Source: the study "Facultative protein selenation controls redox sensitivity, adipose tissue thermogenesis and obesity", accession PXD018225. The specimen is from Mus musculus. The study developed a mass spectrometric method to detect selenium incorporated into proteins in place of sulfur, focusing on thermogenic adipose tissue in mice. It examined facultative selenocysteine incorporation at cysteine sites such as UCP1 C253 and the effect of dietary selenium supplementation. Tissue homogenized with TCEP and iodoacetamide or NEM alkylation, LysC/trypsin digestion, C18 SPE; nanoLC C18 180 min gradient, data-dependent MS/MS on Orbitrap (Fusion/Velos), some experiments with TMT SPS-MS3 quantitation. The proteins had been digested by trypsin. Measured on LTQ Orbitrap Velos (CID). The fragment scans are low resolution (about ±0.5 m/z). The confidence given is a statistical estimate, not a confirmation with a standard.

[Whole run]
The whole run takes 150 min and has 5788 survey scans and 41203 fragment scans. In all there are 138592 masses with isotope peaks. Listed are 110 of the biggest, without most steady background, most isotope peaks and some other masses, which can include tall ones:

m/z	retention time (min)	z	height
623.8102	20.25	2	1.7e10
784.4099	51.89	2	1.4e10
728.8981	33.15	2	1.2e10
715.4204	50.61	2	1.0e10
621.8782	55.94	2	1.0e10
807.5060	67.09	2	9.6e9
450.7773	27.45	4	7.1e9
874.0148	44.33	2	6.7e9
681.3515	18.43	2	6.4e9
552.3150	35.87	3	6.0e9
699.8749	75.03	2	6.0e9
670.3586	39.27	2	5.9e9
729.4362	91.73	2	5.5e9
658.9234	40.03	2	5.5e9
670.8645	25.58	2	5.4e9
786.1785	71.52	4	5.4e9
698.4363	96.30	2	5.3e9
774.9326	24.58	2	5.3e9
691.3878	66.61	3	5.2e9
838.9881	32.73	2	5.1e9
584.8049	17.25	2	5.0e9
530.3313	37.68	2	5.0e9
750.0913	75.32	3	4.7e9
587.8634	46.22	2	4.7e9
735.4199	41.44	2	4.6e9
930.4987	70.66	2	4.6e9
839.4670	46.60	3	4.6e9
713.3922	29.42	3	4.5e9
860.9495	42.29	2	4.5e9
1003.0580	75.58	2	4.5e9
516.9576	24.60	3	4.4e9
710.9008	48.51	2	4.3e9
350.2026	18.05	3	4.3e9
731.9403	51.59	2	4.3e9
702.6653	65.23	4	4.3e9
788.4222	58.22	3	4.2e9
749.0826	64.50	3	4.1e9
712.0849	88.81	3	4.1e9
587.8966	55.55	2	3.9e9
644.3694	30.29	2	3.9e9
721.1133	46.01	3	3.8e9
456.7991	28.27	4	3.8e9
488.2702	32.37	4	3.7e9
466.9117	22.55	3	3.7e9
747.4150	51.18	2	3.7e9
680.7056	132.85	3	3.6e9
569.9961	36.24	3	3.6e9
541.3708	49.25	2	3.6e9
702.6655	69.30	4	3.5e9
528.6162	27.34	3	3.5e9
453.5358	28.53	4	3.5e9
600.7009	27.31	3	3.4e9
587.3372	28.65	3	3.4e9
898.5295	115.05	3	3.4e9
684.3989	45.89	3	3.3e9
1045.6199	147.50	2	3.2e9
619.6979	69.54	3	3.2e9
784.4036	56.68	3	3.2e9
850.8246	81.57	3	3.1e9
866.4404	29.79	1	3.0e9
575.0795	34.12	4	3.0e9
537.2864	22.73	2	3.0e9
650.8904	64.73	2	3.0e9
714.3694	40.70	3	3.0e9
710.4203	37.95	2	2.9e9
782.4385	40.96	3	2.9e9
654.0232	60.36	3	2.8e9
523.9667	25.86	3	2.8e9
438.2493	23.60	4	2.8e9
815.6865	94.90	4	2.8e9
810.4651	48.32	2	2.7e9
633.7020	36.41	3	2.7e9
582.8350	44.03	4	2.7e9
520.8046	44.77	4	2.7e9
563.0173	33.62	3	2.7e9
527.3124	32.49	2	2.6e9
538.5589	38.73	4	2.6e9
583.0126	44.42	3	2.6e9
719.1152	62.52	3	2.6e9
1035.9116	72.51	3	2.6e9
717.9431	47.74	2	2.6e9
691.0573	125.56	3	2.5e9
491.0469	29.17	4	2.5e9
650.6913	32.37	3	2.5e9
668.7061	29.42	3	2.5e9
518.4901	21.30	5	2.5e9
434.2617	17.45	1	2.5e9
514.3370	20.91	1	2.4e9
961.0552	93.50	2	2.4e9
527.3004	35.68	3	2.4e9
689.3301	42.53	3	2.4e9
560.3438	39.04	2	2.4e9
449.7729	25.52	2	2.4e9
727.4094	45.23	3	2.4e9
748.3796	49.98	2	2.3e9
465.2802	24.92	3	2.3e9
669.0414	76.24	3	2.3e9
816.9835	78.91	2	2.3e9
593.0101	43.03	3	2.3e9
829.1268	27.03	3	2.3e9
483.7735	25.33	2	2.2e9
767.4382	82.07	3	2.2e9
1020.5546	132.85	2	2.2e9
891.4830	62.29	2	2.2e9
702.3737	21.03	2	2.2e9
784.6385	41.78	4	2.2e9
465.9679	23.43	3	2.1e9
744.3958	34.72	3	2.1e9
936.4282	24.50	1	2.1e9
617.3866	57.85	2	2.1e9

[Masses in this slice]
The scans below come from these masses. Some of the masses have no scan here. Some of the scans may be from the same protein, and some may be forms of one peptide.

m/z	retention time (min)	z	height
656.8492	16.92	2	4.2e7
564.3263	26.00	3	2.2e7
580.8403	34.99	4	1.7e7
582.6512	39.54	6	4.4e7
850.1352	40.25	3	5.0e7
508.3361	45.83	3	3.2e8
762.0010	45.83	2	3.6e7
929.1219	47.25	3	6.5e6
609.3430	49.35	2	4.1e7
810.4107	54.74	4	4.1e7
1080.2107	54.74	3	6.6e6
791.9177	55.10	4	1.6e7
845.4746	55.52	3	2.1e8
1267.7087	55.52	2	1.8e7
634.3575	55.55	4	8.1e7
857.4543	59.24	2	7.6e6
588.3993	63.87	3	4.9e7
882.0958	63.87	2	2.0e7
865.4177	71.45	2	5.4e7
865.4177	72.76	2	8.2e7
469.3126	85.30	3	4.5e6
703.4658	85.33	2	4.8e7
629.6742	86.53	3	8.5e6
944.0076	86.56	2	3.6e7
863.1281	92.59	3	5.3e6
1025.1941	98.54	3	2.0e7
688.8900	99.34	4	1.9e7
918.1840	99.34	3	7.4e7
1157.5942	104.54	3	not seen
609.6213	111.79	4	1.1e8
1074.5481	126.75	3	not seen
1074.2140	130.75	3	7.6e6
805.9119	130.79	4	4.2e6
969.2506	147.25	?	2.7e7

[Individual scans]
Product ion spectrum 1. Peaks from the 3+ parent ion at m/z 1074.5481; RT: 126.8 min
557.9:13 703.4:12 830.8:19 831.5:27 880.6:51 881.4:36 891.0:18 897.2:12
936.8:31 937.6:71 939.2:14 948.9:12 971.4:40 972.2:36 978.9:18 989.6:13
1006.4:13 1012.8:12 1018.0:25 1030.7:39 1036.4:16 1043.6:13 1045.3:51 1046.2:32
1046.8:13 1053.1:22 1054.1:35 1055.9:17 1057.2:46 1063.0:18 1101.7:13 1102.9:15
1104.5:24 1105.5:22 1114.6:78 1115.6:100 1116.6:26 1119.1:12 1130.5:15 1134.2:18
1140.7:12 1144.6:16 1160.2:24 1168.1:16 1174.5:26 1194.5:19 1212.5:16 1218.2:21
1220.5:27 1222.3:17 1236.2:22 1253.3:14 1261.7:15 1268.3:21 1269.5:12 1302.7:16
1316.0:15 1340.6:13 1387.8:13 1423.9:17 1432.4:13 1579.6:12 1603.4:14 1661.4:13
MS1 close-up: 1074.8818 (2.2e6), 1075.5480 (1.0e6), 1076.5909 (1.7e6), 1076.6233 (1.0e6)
Fragment matches: y8 = 1114.6 | y8++ = 557.9 | y9 +F = 1261.7 | y19++ = 1130.5 | b12++ = 830.8 | b13++ +V = 880.6 | b14++ +I = 936.8 | b16++ +SF = 1054.1 | b17++ +P = 1102.9 | b15-H2O++ = 971.4 | b16-H2O++ = 1045.3
Peptide: (tmt)-ENYPC(nem)LVDAEGDVISFPPITNSEK(tmt) isolated at M+1
Confidence in the match: tentative, 55%
Alternatives: none found
Protein: Leucine-rich repeat-containing protein 47 (Lrrc47, Q505F5), if the peptide is right

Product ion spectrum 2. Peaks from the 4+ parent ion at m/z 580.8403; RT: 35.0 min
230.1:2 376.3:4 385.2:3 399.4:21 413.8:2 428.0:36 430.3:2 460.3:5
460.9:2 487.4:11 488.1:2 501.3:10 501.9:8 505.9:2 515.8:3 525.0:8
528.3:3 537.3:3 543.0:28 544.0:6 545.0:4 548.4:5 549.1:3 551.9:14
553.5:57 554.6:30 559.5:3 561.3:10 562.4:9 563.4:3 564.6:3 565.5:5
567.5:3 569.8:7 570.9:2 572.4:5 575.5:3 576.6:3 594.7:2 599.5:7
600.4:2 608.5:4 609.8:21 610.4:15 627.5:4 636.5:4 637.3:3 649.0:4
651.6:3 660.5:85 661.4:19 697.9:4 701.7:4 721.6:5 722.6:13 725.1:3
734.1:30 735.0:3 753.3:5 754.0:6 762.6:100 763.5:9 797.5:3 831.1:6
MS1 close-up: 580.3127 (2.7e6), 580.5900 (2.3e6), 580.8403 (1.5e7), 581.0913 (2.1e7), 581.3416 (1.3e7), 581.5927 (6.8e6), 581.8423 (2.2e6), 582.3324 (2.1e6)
Fragment matches: y1 +K(tmt) = 376.3 | y5++ = 525.0 | y6++ +G = 553.5 | y7++ +L = 609.8 | y9++ +FT = 734.1 | y10++ +G = 762.6 | b2 +(tmt)-TV = 430.3 | b3 +M = 561.3 | b5 +VH = 797.5 | b5++ = 399.4 | b6++ +G = 428.0 | b7++ +F = 501.3 | b8++ +T = 551.9 | y2-H2O = 487.4 | b8-H2O++ = 543.0 | b4 or y8++ = 660.5
Peptide: (tmt)-TVMVHGFTLGEK(tmt)GEK(tmt)
Confidence in the match: confident, 99%
Alternatives: none found
Protein: Isoleucine--tRNA ligase, mitochondrial (Iars2, Q8BIJ6)

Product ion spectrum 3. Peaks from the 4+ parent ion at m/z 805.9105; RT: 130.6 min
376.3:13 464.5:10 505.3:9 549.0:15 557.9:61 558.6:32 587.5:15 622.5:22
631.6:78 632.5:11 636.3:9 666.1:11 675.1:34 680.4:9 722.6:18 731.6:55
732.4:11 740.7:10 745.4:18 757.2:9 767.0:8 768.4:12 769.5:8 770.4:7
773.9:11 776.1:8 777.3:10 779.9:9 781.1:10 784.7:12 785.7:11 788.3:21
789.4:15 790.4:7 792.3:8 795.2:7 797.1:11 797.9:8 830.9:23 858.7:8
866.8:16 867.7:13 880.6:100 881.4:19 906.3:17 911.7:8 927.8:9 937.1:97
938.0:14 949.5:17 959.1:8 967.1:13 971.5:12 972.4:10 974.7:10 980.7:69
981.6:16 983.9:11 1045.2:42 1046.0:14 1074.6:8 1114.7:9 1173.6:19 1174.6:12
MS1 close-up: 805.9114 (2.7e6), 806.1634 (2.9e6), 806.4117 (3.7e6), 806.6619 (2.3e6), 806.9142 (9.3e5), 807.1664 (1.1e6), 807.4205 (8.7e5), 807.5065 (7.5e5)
Fragment matches: y1 +K(tmt) = 376.3 | y2 +E = 505.3 | y8 = 1114.7 | y8++ = 557.9 | y9++ +F = 631.6 | y10++ +S = 675.1 | y11++ +I = 731.6 | y12++ +V = 781.1 | y14++ +GD = 866.8 | y16++ +AE = 967.1 | b3 +(tmt)-ENY = 636.3 | b6 +PC(nem)L = 1074.6 | b7 +V = 1173.6 | b12++ = 830.9 | b13++ +V = 880.6 | b14++ +I = 937.1 | b15++ +S = 980.7 | b16-H2O++ = 1045.2 | b7 13C = 1174.6
Peptide: (tmt)-ENYPC(nem)LVDAEGDVISFPPITNSEK(tmt)
Confidence in the match: confident, 99%
Alternatives: none found
Protein: Leucine-rich repeat-containing protein 47 (Lrrc47, Q505F5)

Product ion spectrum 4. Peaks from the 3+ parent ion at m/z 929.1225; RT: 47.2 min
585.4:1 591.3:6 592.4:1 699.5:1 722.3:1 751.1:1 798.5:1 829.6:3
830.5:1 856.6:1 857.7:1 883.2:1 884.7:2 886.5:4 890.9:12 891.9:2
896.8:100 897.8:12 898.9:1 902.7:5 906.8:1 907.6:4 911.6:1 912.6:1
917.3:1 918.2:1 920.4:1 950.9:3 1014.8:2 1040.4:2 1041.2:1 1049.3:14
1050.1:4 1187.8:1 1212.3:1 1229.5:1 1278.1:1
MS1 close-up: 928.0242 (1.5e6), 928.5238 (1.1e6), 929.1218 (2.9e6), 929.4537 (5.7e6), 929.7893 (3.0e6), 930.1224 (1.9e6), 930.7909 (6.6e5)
Fragment matches: y5 = 591.3 | y16++ = 907.6 | b14++ = 829.6 | b16++ +IE = 950.9 | b18-H3PO4++ = 1049.3 | precursor-H3PO4+++ = 896.8 | y5 13C = 592.4
Peptide: (tmt)-TARPFGIQSPGTSQIEQS(ph)PMMGR
Confidence in the match: leaning, 70%
Alternatives: none found
Protein: Synaptopodin (Synpo, Q8CC35), if the peptide is right

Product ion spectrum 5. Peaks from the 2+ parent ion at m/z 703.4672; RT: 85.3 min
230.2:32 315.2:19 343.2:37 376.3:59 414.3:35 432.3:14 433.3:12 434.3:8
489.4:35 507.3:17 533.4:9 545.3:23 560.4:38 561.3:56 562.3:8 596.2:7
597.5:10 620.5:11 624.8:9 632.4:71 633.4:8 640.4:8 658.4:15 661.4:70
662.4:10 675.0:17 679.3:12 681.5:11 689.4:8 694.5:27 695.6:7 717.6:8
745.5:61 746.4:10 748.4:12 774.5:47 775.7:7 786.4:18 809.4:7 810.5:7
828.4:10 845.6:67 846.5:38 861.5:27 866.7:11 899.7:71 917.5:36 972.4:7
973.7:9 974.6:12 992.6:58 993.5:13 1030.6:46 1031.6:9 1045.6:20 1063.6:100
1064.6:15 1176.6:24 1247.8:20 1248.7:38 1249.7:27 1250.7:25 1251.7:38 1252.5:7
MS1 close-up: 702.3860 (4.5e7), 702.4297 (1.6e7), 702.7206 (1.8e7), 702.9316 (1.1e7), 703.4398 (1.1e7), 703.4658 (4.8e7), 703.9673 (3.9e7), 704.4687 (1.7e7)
Fragment matches: y1 +K(tmt) = 376.3 | y2 +I = 489.4 | y3 +A = 560.4 | y4 +T = 661.4 | y5 +I = 774.5 | y6 +A = 845.6 | y7 +F = 992.6 | y8 +A = 1063.6 | b1 +(tmt)-I = 343.2 | b2 +A = 414.3 | b3 +F = 561.3 | b4 +A = 632.4 | b5 +I = 745.5 | b7 +TA = 917.5 | b8 +I = 1030.6 | a1 = 315.2 | a3 = 533.4 | precursor-H2O++ = 694.5 | b3 13C = 562.3 | b4 13C = 633.4 | y4 13C = 662.4 | b5 13C = 746.4 | y5 13C = 775.7 | y7 13C = 993.5 | b8 13C = 1031.6 | y8 13C = 1064.6
Peptide: (tmt)-IAFAITAIK(tmt)
Confidence in the match: confident, 99%
Alternatives: none found
Protein: Small ribosomal subunit protein uS13 (Rps18, P62270)

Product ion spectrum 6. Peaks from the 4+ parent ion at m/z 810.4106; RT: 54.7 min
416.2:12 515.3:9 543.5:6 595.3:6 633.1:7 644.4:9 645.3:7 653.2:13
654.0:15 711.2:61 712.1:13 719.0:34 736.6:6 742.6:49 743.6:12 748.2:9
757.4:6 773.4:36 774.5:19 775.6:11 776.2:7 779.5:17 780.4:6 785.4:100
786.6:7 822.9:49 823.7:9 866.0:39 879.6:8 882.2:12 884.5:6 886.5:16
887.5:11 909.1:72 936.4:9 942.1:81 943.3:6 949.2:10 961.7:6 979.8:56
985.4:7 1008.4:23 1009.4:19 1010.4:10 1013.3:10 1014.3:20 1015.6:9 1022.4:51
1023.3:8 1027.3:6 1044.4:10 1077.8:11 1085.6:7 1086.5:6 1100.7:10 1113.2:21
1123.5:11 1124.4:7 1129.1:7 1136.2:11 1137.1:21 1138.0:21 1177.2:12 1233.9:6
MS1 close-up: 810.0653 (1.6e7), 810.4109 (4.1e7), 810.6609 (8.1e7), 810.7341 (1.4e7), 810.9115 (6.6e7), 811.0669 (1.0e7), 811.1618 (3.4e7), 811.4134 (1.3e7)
Fragment matches: y3 +LQR = 416.2 | y4 +V = 515.3 | y5 +E = 644.4 | y6 +E = 773.4 | y7 +I = 886.5 | y9 +AQ = 1085.6 | y9++ = 543.5 | y12++ +EEQ = 736.6 | y20+++ = 882.2 | b3 +(tmt)-HLD = 595.3 | b11++ = 884.5 | b12++ +E = 949.2 | b13++ +E = 1013.3 | b14++ +Q = 1077.8 | b14+++ = 719.0 | b15++ +A = 1113.2 | b15+++ = 742.6 | b16++ +Q = 1177.2 | b17++ +I = 1233.9 | b17+++ = 822.9 | b18+++ +E = 866.0 | b19+++ +E = 909.1 | b20+++ +V = 942.1 | b21+++ +L = 979.8 | b22+++ +Q = 1022.4 | y6 13C = 774.5 | y7 13C = 887.5
Peptide: (tmt)-HLDPNNDEK(tmt)MDEEQAQIEEVLQR
Confidence in the match: confident, 99%
Alternatives: none found
Protein: Utrophin (Utrn, E9Q6R7)

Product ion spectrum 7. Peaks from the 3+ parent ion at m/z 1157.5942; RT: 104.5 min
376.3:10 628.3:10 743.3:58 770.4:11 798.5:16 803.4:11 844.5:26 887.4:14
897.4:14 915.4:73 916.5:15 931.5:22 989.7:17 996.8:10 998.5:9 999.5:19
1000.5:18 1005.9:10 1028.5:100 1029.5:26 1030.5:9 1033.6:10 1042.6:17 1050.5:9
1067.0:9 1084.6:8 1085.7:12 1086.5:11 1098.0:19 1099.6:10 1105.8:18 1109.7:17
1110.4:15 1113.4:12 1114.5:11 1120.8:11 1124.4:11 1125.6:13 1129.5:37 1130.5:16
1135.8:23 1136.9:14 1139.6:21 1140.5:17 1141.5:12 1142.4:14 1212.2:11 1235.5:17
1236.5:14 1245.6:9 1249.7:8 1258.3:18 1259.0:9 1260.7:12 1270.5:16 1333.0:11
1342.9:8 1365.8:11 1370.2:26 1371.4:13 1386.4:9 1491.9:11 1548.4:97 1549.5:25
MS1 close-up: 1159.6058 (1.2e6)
Fragment matches: none
Peptide: no confident match

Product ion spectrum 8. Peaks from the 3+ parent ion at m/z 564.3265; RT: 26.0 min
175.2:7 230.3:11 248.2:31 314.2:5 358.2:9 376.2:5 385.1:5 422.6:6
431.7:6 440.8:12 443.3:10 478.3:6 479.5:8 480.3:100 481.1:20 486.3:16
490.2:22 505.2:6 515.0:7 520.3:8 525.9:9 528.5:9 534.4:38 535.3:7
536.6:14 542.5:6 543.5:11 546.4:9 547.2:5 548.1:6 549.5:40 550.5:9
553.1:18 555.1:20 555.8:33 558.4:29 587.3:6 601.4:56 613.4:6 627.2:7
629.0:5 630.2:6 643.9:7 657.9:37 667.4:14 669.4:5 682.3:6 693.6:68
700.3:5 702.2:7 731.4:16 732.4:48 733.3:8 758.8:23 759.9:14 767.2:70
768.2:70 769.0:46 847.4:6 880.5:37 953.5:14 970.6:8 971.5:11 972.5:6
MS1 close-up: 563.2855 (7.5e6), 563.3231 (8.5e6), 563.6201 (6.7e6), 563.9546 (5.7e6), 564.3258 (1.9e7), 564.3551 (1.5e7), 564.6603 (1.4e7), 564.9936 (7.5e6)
Fragment matches: y1 +R = 175.2 | y4 +LAM = 490.2 | y6 +LE = 732.4 | y7 +D = 847.4 | y9++ +K(tmt)E = 667.4 | b4++ = 480.3 | b6++ +LE = 601.4 | b7++ +L = 657.9 | b8++ +A = 693.6 | b9++ +M = 758.8 | precursor-H2O+++ = 558.4 | y6 13C = 733.3
Peptide: (tmt)-QK(tmt)EDLELAMR
Confidence in the match: confident, 99%
Alternatives: none found
Protein: Serine/threonine-protein kinase 10 (Stk10, O55098)

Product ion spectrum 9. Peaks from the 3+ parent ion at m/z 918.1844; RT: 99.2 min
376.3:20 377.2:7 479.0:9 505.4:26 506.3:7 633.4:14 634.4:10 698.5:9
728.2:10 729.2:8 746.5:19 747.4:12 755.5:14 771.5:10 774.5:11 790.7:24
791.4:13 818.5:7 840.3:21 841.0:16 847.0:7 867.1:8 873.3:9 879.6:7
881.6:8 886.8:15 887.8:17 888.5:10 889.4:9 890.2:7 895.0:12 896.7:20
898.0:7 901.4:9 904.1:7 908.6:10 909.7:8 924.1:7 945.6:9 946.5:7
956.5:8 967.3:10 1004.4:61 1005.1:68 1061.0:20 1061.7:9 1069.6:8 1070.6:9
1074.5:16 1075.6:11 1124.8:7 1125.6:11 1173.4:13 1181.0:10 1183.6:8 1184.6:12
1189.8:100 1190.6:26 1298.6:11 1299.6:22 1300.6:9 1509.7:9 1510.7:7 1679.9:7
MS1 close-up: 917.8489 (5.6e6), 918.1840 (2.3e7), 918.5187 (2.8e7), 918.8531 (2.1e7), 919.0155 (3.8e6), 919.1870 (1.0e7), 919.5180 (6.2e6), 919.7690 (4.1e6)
Fragment matches: y1 +K(tmt) = 376.3 | y2 +E = 505.4 | y3 +Q = 633.4 | y4 +L = 746.5 | y6 +QA = 945.6 | y7 +E = 1074.5 | y11++ = 728.2 | b6 = 771.5 | b8 +NA = 956.5 | b8++ = 479.0 | b9 +L = 1069.6 | b10 +N = 1183.6 | b11 +D = 1298.6 | b12++ +P = 698.5 | b14++ +IA = 790.7 | b15++ +V = 840.3 | b18++ +EQA = 1004.4 | b19++ +L = 1061.0 | b20++ +Q = 1124.8 | y1 13C = 377.2 | y2 13C = 506.3 | y4 13C = 747.4 | y7 13C = 1075.6
Peptide: (tmt)-AAQASLNALNDPIAVEQALQEK(tmt)
Confidence in the match: confident, 99%
Alternatives: none found
Protein: Utrophin (Utrn, E9Q6R7)

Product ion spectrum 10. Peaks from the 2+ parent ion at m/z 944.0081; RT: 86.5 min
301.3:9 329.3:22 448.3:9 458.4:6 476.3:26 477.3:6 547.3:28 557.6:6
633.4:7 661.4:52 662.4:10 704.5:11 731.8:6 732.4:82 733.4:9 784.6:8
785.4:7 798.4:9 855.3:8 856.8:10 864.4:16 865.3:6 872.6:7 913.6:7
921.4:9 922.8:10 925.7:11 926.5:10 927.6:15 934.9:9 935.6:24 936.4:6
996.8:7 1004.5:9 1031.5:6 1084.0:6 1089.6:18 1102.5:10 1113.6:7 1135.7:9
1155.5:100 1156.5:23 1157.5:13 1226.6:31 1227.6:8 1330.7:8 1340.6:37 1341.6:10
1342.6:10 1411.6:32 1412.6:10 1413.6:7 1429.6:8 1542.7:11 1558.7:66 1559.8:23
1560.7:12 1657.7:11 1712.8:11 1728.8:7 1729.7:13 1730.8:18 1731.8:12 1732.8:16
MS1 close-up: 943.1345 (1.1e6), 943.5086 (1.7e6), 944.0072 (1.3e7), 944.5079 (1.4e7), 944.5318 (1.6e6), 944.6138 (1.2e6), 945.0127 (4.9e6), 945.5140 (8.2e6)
Fragment matches: y4 = 458.4 | y6 +C(nem)V = 785.4 | y10 = 1155.5 | y11 +A = 1226.6 | y12 +N = 1340.6 | y13 +A = 1411.6 | y14 +F = 1558.7 | b1 +(tmt)-V = 329.3 | b2 +F = 476.3 | b3 +A = 547.3 | b4 +N = 661.4 | b5 +A = 732.4 | b8 +PDS = 1031.5 | b9 +A = 1102.5 | b10 +C(nem) = 1330.7 | b11 +V = 1429.6 | b12 +I = 1542.7 | b14 +GL = 1712.8 | a2 = 448.3 | a4 = 633.4 | precursor-H2O++ = 934.9 | b2 13C = 477.3 | b4 13C = 662.4 | b5 13C = 733.4 | y10 13C = 1156.5 | y11 13C = 1227.6 | y12 13C = 1341.6 | y14 13C = 1559.8
Peptide: (tmt)-VFANAPDSAC(nem)VIGLR
Confidence in the match: confident, 99%
Alternatives: none found
Protein: ATP-dependent 6-phosphofructokinase, liver type (Pfkl, P12382)

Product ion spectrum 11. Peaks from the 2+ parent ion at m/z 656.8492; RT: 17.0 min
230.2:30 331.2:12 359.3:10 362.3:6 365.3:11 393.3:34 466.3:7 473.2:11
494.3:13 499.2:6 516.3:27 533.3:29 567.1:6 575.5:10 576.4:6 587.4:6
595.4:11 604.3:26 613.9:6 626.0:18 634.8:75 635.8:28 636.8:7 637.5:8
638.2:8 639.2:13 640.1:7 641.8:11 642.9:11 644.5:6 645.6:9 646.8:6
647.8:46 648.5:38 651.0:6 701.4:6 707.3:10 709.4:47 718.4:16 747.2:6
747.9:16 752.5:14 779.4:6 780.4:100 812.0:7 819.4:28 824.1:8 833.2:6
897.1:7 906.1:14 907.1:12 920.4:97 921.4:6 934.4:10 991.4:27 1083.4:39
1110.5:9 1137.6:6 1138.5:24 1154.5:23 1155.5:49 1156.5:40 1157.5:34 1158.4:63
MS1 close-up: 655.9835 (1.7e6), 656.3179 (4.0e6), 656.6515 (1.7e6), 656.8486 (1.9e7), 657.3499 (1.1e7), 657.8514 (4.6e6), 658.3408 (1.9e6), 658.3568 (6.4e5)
Fragment matches: y5 = 533.3 | y6 +A = 604.3 | y7 +N = 718.4 | y8 +T = 819.4 | y9 +T = 920.4 | b1 +(tmt)-Y = 393.3 | b2 +T = 494.3 | b3 +T = 595.4 | b4 +N = 709.4 | b5 +A = 780.4 | b7 +PG = 934.4 | b8 +G = 991.4 | b9 +F = 1138.5 | y3-NH3 = 362.3 | y5-NH3 = 516.3 | y7-NH3 = 701.4 | a1 = 365.3 | a2 = 466.3 | a9 = 1110.5 | precursor-H2O++ = 647.8 | y9 13C = 921.4
Peptide: (tmt)-YTTNAPGGFR
Confidence in the match: confident, 99%
Alternatives: none found
Protein: Synaptopodin (Synpo, Q8CC35)

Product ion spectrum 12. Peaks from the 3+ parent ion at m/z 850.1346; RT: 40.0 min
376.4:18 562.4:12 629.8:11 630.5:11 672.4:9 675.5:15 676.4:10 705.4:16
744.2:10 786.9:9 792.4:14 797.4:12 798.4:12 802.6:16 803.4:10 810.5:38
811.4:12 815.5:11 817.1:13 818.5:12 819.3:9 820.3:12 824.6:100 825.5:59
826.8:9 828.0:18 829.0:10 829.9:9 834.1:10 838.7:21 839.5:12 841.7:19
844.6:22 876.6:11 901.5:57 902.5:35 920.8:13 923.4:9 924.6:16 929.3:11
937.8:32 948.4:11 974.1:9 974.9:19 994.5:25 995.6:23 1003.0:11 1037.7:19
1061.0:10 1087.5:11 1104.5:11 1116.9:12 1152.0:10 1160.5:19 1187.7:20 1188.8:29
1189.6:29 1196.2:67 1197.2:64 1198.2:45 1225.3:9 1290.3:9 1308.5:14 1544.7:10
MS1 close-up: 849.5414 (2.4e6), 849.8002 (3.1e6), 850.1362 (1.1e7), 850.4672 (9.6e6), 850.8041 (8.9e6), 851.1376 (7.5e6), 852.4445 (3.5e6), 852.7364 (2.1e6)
Fragment matches: y1 +K(tmt) = 376.4 | y3 +SV = 562.4 | y4 +I = 675.5 | y6 +PE = 901.5 | y7++ +K(tmt) = 629.8 | y9++ +NN = 744.2 | y12++ +QQN = 929.3 | y13++ +F = 1003.0 | y14++ +C(nem) = 1116.9 | b4 = 820.3 | b5 +Q = 948.4 | b9++ = 824.6 | b11++ +PE = 937.8 | b13++ +IS = 1037.7 | b14++ +V = 1087.5 | b9-H2O++ = 815.5 | y6 13C = 902.5
Peptide: (tmt)-SC(nem)FQQNNNK(tmt)PEISVK(tmt)
Confidence in the match: confident, 99%
Alternatives: none found
Protein: Utrophin (Utrn, E9Q6R7)

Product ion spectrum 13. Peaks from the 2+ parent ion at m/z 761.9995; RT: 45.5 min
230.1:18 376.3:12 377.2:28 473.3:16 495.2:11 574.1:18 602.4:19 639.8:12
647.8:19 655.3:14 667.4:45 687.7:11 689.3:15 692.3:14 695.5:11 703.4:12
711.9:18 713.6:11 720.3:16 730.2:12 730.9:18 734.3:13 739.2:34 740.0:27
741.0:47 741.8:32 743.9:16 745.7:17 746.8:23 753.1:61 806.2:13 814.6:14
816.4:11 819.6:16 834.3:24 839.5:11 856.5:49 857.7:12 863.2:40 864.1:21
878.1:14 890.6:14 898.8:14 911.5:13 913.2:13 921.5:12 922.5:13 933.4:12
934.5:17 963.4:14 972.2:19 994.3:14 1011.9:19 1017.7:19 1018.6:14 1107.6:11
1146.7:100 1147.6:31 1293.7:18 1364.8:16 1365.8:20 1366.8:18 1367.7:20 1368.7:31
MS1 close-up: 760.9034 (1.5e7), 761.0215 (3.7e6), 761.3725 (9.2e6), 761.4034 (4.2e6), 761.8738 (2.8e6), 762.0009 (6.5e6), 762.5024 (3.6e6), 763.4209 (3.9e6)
Fragment matches: y1 +K(tmt) = 376.3 | y2 +P = 473.3 | y4 +PP = 667.4 | y8 = 1146.7 | b1 +(tmt)-F = 377.2 | b5 = 856.5 | b5-NH3 = 839.5 | precursor-H2O++ = 753.1
Peptide: (tmt)-FPLLRPPPK(tmt)
Confidence in the match: fairly confident, 90%
Alternatives: none found
Protein: Isoleucine--tRNA ligase, mitochondrial (Iars2, Q8BIJ6)

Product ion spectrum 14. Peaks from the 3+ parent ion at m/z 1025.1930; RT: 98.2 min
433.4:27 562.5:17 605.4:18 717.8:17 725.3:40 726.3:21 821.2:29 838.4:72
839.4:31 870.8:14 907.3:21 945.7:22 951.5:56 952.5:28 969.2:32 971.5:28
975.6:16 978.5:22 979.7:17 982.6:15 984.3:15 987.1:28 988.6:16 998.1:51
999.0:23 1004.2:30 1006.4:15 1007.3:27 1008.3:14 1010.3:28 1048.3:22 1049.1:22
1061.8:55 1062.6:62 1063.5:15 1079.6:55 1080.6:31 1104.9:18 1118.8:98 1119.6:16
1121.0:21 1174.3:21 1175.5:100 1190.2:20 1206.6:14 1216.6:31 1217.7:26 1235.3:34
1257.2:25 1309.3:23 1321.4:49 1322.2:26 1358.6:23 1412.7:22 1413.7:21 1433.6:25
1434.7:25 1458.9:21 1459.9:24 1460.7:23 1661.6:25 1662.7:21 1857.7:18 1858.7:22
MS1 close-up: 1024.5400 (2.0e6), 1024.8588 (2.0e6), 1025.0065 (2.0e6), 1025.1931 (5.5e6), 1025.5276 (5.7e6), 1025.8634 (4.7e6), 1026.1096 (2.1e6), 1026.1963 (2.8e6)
Fragment matches: y2 +GK(tmt) = 433.4 | y4 +YE = 725.3 | y5 +L = 838.4 | y6 +I = 951.5 | y7 +Q = 1079.6 | y8 +H = 1216.6 | y10 +PV = 1412.7 | y11++ +C(nem) = 821.2 | y14++ +C(nem)QV = 1048.3 | y19++ = 1235.3 | y21++ +VF = 1358.6 | b3 +(tmt)-EVF = 605.4 | b7 = 907.3 | b8 +A = 978.5 | b11 +C(nem)QV = 1433.6 | b11++ = 717.8 | b12 +C(nem) = 1661.6 | b15++ +PVH = 998.1 | b16++ +Q = 1061.8 | b17++ +I = 1118.8 | b18++ +L = 1175.5 | b20++ +YE = 1321.4 | y12++ or b13-H2O++ = 870.8 | b9 or y18++ = 1206.6 | y4 13C = 726.3 | y5 13C = 839.4 | y6 13C = 952.5 | y7 13C = 1080.6 | y8 13C = 1217.7 | y10 13C = 1413.7 | b11 13C = 1434.7 | b12 13C = 1662.7
Peptide: (tmt)-EVFGSGTAC(nem)QVC(nem)PVHQILYEGK(tmt)
Confidence in the match: confident, 99%
Alternatives: none found
Protein: Branched-chain-amino-acid aminotransferase, mitochondrial (Bcat2, O35855)

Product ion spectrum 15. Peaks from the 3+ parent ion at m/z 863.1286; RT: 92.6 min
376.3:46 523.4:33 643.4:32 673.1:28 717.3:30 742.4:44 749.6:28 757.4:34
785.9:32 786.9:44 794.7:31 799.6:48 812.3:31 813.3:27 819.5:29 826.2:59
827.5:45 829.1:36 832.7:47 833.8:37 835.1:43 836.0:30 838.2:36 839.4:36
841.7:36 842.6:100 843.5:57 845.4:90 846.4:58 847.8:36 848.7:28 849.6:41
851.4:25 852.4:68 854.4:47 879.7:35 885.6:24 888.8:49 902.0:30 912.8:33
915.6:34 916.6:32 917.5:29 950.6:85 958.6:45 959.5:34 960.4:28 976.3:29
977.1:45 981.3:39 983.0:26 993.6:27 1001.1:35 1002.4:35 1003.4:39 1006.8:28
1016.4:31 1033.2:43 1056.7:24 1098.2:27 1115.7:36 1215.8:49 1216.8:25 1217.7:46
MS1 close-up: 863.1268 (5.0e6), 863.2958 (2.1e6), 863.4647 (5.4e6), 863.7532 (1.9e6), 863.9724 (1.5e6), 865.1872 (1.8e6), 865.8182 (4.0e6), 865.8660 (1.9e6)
Fragment matches: y1 +K(tmt) = 376.3 | y2 +F = 523.4 | y6 = 1002.4 | y17++ = 1115.7 | b5 = 845.4 | b6 +I = 958.6 | b15++ = 976.3 | b16++ +I = 1033.2 | y7-NH3 = 1056.7 | b5 13C = 846.4 | b6 13C = 959.5
Peptide: (tmt)-QQMLDIQAEIDAHNDIFK(tmt)
Confidence in the match: fairly confident, 90%
Alternatives: none found
Protein: Utrophin (Utrn, E9Q6R7)

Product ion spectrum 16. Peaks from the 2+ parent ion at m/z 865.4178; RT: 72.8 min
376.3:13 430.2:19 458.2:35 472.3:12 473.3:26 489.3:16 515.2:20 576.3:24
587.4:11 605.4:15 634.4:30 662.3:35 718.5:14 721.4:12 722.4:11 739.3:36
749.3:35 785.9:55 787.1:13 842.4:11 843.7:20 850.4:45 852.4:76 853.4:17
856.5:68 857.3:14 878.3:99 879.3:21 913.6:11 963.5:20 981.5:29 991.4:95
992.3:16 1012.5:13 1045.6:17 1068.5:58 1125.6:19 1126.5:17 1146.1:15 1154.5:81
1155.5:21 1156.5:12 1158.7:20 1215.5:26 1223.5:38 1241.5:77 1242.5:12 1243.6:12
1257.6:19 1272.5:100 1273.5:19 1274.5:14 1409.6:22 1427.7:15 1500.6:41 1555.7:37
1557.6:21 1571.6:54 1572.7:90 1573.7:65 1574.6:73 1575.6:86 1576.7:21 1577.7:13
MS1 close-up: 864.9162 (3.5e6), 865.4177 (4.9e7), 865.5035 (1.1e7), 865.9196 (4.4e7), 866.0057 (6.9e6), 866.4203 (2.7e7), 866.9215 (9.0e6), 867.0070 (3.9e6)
Fragment matches: y3 +WQR = 489.3 | y4 +S = 576.3 | y5 +Y = 739.3 | y6 +L = 852.4 | y7 +E = 981.5 | y8 +S = 1068.5 | y9 +F = 1215.5 | y10 +G = 1272.5 | b1 +(tmt)-C(nem) = 458.2 | b2 +G = 515.2 | b3 +F = 662.3 | b4 +S = 749.3 | b5 +E = 878.3 | b6 +L = 991.4 | b7 +Y = 1154.5 | b8 +S = 1241.5 | b9 +W = 1427.7 | b10 +Q = 1555.7 | b8-H2O = 1223.5 | b9-H2O = 1409.6 | a1 = 430.2 | a3 = 634.4 | a4 = 721.4 | a6 or y7-H2O = 963.5 | precursor-H2O++ = 856.5 | y6 13C = 853.4 | b5 13C = 879.3 | b6 13C = 992.3 | b7 13C = 1155.5 | b8 13C = 1242.5 | y10 13C = 1273.5
Peptide: (tmt)-C(nem)GFSELYSWQR
Confidence in the match: confident, 99%
Alternatives: none found
Protein: Isoleucine--tRNA ligase, mitochondrial (Iars2, Q8BIJ6)

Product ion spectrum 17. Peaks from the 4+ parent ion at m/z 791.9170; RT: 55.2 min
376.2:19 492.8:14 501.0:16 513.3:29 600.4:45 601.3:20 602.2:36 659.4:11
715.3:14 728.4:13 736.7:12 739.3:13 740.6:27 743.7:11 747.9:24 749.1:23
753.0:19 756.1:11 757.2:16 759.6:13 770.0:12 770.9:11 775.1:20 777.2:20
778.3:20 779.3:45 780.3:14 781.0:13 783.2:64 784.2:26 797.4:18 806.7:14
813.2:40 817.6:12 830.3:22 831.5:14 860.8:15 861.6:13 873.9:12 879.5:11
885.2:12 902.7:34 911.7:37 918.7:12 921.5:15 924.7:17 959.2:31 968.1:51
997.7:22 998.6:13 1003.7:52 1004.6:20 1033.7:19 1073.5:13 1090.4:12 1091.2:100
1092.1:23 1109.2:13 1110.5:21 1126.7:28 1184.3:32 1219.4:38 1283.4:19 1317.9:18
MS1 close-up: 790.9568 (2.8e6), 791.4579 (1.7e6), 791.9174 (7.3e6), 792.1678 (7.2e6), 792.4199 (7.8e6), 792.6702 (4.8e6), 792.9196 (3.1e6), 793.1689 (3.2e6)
Fragment matches: y1 +K(tmt) = 376.2 | y2 +H = 513.3 | y3 +S = 600.4 | y4 +Q = 728.4 | y7++ +ANA = 492.8 | y16+++ = 779.3 | y17+++ +D = 817.6 | b3 +C(nem)K(tmt)E = 715.3 | b4 +D = 830.3 | b7++ +EK(tmt)Y = 740.6 | b10++ +LQT = 911.7 | b11++ +I = 968.1 | b12++ +M = 1033.7 | b13++ +D = 1091.2 | b14++ +A = 1126.7 | b16++ +NA = 1219.4 | b17++ +Q = 1283.4 | b10-H2O++ = 902.7 | b16+++ or b4-NH3 = 813.2 | b11-H2O++ or b5 = 959.2 | y3 13C = 601.3 | b4 13C = 831.5
Peptide: C(nem)K(tmt)EDEK(tmt)YLQTIMDANAQSHK(tmt)
Confidence in the match: confident, 99%
Alternatives: none found
Protein: Phosphatidylinositol-3-phosphate phosphatase MTMR1 (Mtmr1, Q9Z2C4)

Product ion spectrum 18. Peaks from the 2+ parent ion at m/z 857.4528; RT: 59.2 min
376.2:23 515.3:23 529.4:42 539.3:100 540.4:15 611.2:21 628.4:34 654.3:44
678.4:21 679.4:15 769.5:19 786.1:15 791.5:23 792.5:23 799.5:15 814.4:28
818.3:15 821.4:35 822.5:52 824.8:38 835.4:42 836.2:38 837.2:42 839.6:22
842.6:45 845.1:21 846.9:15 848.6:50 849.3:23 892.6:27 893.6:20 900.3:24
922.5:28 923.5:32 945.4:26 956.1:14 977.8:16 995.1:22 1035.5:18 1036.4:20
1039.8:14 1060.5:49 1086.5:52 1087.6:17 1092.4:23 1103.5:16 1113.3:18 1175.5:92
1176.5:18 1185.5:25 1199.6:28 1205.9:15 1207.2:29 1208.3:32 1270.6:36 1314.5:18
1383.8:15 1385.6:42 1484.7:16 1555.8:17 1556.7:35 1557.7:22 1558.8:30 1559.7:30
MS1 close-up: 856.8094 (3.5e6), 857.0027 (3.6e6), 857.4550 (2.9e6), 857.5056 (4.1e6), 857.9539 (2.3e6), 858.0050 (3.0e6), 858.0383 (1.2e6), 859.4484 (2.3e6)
Fragment matches: y1 +K(tmt) = 376.2 | y2 +Y = 539.3 | y3 +D = 654.3 | y5 +MD = 900.3 | y6 +W = 1086.5 | y7 +V = 1185.5 | y8 +E = 1314.5 | y9 +A = 1385.6 | b3 +(tmt)-VAE = 529.4 | b4 +V = 628.4 | b5 +W = 814.4 | b6 +M = 945.4 | b7 +D = 1060.5 | b8 +D = 1175.5 | precursor-H2O++ = 848.6 | y2 13C = 540.4 | y6 13C = 1087.6 | b8 13C = 1176.5
Peptide: (tmt)-VAEVWMDDYK(tmt)
Confidence in the match: confident, 99%
Alternatives: none found
Protein: Polypeptide N-acetylgalactosaminyltransferase 17 (Galnt17, Q7TT15)

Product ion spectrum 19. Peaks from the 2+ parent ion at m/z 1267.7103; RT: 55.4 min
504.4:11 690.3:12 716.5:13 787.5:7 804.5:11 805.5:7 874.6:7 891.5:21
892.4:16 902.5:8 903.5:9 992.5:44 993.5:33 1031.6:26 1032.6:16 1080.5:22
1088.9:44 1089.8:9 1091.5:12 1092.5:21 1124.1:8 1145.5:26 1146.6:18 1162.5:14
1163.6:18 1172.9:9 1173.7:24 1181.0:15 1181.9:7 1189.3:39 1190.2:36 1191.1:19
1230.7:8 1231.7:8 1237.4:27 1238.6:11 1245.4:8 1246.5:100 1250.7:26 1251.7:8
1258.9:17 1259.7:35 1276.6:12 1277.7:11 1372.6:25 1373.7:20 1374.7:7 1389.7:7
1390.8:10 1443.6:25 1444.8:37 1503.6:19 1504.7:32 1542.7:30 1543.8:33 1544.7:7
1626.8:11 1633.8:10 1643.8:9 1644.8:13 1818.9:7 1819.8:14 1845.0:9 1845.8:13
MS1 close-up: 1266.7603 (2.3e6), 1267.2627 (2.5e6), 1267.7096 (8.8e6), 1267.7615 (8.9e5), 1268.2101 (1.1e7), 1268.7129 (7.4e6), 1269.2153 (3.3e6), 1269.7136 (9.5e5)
Fragment matches: y2 +QK(tmt) = 504.4 | y3 +W = 690.3 | y4 +N = 804.5 | y5 +S = 891.5 | y6 +T = 992.5 | y7 +V = 1091.5 | y8 +A = 1162.5 | y9 +N = 1276.6 | y10 +L = 1389.7 | y11 +N = 1503.6 | y13 +WE = 1818.9 | y14++ +K(tmt) = 1088.9 | b2 +(tmt)-EK(tmt) = 716.5 | b3 +W = 902.5 | b4 +E = 1031.6 | b5 +N = 1145.5 | b7 +LN = 1372.6 | b8 +A = 1443.6 | b9 +V = 1542.7 | b10 +T = 1643.8 | b12 +SN = 1845.0 | y4-NH3 = 787.5 | b10-NH3 = 1626.8 | a3 = 874.6 | a6 = 1230.7 | y6 13C = 993.5 | b4 13C = 1032.6 | b5 13C = 1146.6 | y9 13C = 1277.7 | b7 13C = 1373.7 | b9 13C = 1543.8
Peptide: (tmt)-EK(tmt)WENLNAVTSNWQK(tmt)
Confidence in the match: confident, 99%
Alternatives: none found
Protein: Utrophin (Utrn, E9Q6R7)

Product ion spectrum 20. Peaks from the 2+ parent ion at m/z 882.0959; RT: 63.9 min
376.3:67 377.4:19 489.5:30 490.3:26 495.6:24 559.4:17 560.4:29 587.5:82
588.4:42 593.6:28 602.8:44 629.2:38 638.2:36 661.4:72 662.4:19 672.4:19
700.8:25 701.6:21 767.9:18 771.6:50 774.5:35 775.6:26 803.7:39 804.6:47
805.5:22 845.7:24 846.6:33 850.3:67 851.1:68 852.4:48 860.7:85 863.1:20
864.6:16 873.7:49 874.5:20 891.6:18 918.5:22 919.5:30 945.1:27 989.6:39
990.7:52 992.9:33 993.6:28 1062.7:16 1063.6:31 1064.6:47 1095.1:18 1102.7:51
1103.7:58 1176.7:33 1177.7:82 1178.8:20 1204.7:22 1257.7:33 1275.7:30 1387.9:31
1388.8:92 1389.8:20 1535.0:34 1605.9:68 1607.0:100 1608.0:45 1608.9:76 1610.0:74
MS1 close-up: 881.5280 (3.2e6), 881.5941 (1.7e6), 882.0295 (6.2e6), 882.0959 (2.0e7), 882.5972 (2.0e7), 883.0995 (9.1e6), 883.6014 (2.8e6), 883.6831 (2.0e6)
Relative to scan 5, this peptide measures about 357.26 Da heavier. Shared peaks include scan 5's y1, y2, y3, y4, y5, y6, y7 and y8. Moved by the same mass: scan 5's b1 to 700.8 (b2 here), b2 to 771.6 (b3 here), b3 to 918.5 (b4 here), b4 to 989.6 (b5 here), b5 to 1102.7 (b6 here).
Fragment matches: y1 +K(tmt) = 376.3 | y2 +I = 489.5 | y3 +A = 560.4 | y4 +T = 661.4 | y5 +I = 774.5 | y6 +A = 845.7 | y7 +F = 992.9 | y8 +A = 1063.6 | y9 +I = 1176.7 | b1 +(tmt)-K(tmt) = 587.5 | b2 +I = 700.8 | b3 +A = 771.6 | b4 +F = 918.5 | b5 +A = 989.6 | b5++ = 495.6 | b6 +I = 1102.7 | b9 +TAI = 1387.9 | a1 = 559.4 | a2 = 672.4 | y1 13C = 377.4 | b1 13C = 588.4 | y4 13C = 662.4
Peptide: (tmt)-K(tmt)IAFAITAIK(tmt)
Confidence in the match: confident, 99%
Alternatives: none found
Protein: Small ribosomal subunit protein uS13 (Rps18, P62270)

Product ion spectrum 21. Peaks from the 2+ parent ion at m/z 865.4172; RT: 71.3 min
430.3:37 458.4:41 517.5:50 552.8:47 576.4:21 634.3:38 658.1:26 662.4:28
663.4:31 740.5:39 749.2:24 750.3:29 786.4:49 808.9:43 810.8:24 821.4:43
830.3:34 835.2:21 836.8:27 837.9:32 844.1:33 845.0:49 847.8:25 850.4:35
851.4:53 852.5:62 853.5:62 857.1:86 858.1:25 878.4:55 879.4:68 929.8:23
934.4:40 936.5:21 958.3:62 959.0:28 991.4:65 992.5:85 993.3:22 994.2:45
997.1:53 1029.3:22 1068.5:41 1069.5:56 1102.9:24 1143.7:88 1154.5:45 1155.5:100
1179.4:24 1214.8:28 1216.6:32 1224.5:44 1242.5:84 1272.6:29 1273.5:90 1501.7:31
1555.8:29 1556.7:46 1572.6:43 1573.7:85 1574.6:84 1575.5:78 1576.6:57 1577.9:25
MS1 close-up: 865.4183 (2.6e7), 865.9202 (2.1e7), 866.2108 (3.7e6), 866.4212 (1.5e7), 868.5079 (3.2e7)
Same precursor as scan 16, but 2 min earlier. Shared peaks include scan 16's b5, b6, b7, b10, y4, y6, y8 and y10.
Fragment matches: y4 = 576.4 | y6 +LY = 852.5 | y8 +SE = 1068.5 | y10 +GF = 1272.6 | b1 +(tmt)-C(nem) = 458.4 | b3 +GF = 662.4 | b4 +S = 749.2 | b5 +E = 878.4 | b6 +L = 991.4 | b7 +Y = 1154.5 | b10 +SWQ = 1555.8 | a1 = 430.3 | a3 = 634.3
Peptide: (tmt)-C(nem)GFSELYSWQR
Confidence in the match: confident, 99%
Alternatives: none found
Protein: Isoleucine--tRNA ligase, mitochondrial (Iars2, Q8BIJ6)

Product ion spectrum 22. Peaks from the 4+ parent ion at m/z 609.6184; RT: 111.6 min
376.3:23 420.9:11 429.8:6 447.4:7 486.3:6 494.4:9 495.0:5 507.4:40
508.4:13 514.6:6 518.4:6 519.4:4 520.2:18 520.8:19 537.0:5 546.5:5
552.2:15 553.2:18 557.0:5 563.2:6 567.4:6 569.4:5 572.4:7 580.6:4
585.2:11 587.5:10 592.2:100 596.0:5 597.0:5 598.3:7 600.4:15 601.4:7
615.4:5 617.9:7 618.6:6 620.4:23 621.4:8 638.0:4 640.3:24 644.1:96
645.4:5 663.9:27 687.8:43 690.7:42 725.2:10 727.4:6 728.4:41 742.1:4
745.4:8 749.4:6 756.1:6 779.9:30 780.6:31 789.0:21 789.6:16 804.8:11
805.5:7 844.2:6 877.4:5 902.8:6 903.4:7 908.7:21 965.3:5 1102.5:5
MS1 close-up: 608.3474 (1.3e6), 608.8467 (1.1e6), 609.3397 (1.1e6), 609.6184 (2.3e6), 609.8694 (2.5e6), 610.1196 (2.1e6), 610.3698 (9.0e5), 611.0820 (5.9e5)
Fragment matches: y1 +K(tmt) = 376.3 | y2 +M = 507.4 | y3 +L = 620.4 | y4 +E = 749.4 | y5 +Q = 877.4 | y8++ +DVK(tmt) = 725.2 | y9++ +E = 789.6 | b5 = 745.4 | b7++ +LE = 494.4 | b8 +D = 1102.5 | b8++ = 552.2 | b10++ +VK(tmt) = 779.9 | b11++ +Q = 844.2 | b12++ +E = 908.7 | b13++ +L = 965.3 | b9-H2O++ or y11-H2O+++ = 592.2 | y2 13C = 508.4 | y3 13C = 621.4
Peptide: (tmt)-TSLLTLEDVK(tmt)QELMK(tmt)
Confidence in the match: confident, 99%
Alternatives: none found
Protein: ATP-dependent RNA helicase DHX29 (Dhx29, Q6PGC1)

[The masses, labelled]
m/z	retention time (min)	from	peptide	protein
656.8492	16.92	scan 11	(tmt)-YTTNAPGGFR	Synpo
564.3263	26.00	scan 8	(tmt)-QK(tmt)EDLELAMR	Stk10
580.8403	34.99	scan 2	(tmt)-TVMVHGFTLGEK(tmt)GEK(tmt)	Iars2
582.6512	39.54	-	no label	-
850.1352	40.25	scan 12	(tmt)-SC(nem)FQQNNNK(tmt)PEISVK(tmt)	Utrn
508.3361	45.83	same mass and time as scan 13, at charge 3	(tmt)-FPLLRPPPK(tmt)	Iars2
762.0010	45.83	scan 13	(tmt)-FPLLRPPPK(tmt)	Iars2
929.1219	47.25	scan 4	(tmt)-TARPFGIQSPGTSQIEQS(ph)PMMGR (uncertain)	Synpo, if the peptide is right
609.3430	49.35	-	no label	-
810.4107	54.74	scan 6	(tmt)-HLDPNNDEK(tmt)MDEEQAQIEEVLQR	Utrn
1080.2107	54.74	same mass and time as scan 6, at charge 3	(tmt)-HLDPNNDEK(tmt)MDEEQAQIEEVLQR	Utrn
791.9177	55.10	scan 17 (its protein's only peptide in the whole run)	C(nem)K(tmt)EDEK(tmt)YLQTIMDANAQSHK(tmt)	Mtmr1 (rests on one peptide)
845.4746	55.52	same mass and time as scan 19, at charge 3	(tmt)-EK(tmt)WENLNAVTSNWQK(tmt)	Utrn
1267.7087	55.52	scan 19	(tmt)-EK(tmt)WENLNAVTSNWQK(tmt)	Utrn
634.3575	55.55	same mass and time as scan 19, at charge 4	(tmt)-EK(tmt)WENLNAVTSNWQK(tmt)	Utrn
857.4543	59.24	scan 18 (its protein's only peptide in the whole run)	(tmt)-VAEVWMDDYK(tmt)	Galnt17 (rests on one peptide)
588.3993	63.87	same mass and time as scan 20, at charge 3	(tmt)-K(tmt)IAFAITAIK(tmt)	Rps18
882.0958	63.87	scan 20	(tmt)-K(tmt)IAFAITAIK(tmt)	Rps18
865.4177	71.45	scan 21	(tmt)-C(nem)GFSELYSWQR	Iars2
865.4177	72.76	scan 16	(tmt)-C(nem)GFSELYSWQR	Iars2
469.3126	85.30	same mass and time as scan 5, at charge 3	(tmt)-IAFAITAIK(tmt)	Rps18
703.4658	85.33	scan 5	(tmt)-IAFAITAIK(tmt)	Rps18
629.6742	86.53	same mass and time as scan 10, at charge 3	(tmt)-VFANAPDSAC(nem)VIGLR	Pfkl
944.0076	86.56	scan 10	(tmt)-VFANAPDSAC(nem)VIGLR	Pfkl
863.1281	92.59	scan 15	(tmt)-QQMLDIQAEIDAHNDIFK(tmt)	Utrn
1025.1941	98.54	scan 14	(tmt)-EVFGSGTAC(nem)QVC(nem)PVHQILYEGK(tmt)	Bcat2
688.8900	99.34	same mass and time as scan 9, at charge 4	(tmt)-AAQASLNALNDPIAVEQALQEK(tmt)	Utrn
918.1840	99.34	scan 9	(tmt)-AAQASLNALNDPIAVEQALQEK(tmt)	Utrn
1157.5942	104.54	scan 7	no label	-
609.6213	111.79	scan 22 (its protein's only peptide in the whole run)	(tmt)-TSLLTLEDVK(tmt)QELMK(tmt)	Dhx29 (rests on one peptide)
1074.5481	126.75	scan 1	(tmt)-ENYPC(nem)LVDAEGDVISFPPITNSEK(tmt) isolated at M+1 (uncertain)	Lrrc47, if the peptide is right
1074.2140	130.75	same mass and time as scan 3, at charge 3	(tmt)-ENYPC(nem)LVDAEGDVISFPPITNSEK(tmt)	Lrrc47
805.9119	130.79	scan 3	(tmt)-ENYPC(nem)LVDAEGDVISFPPITNSEK(tmt)	Lrrc47
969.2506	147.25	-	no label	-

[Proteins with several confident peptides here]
- Scans 2, 13, 16 and 21: 3 peptides of Isoleucine--tRNA ligase, mitochondrial (Iars2, Q8BIJ6). These scans cover residues 91-101, 273-281 and 650-664 of its 1012 residues.
- Scans 5 and 20: 2 peptides of Small ribosomal subunit protein uS13 (Rps18, P62270). These scans cover residues 25-34 of its 152 residues.
- Scans 6, 9, 12, 15 and 19: 5 peptides of Utrophin (Utrn, E9Q6R7). These scans cover residues 929-950, 1793-1815, 2488-2505, 2668-2682 and 3020-3034 of its 3430 residues.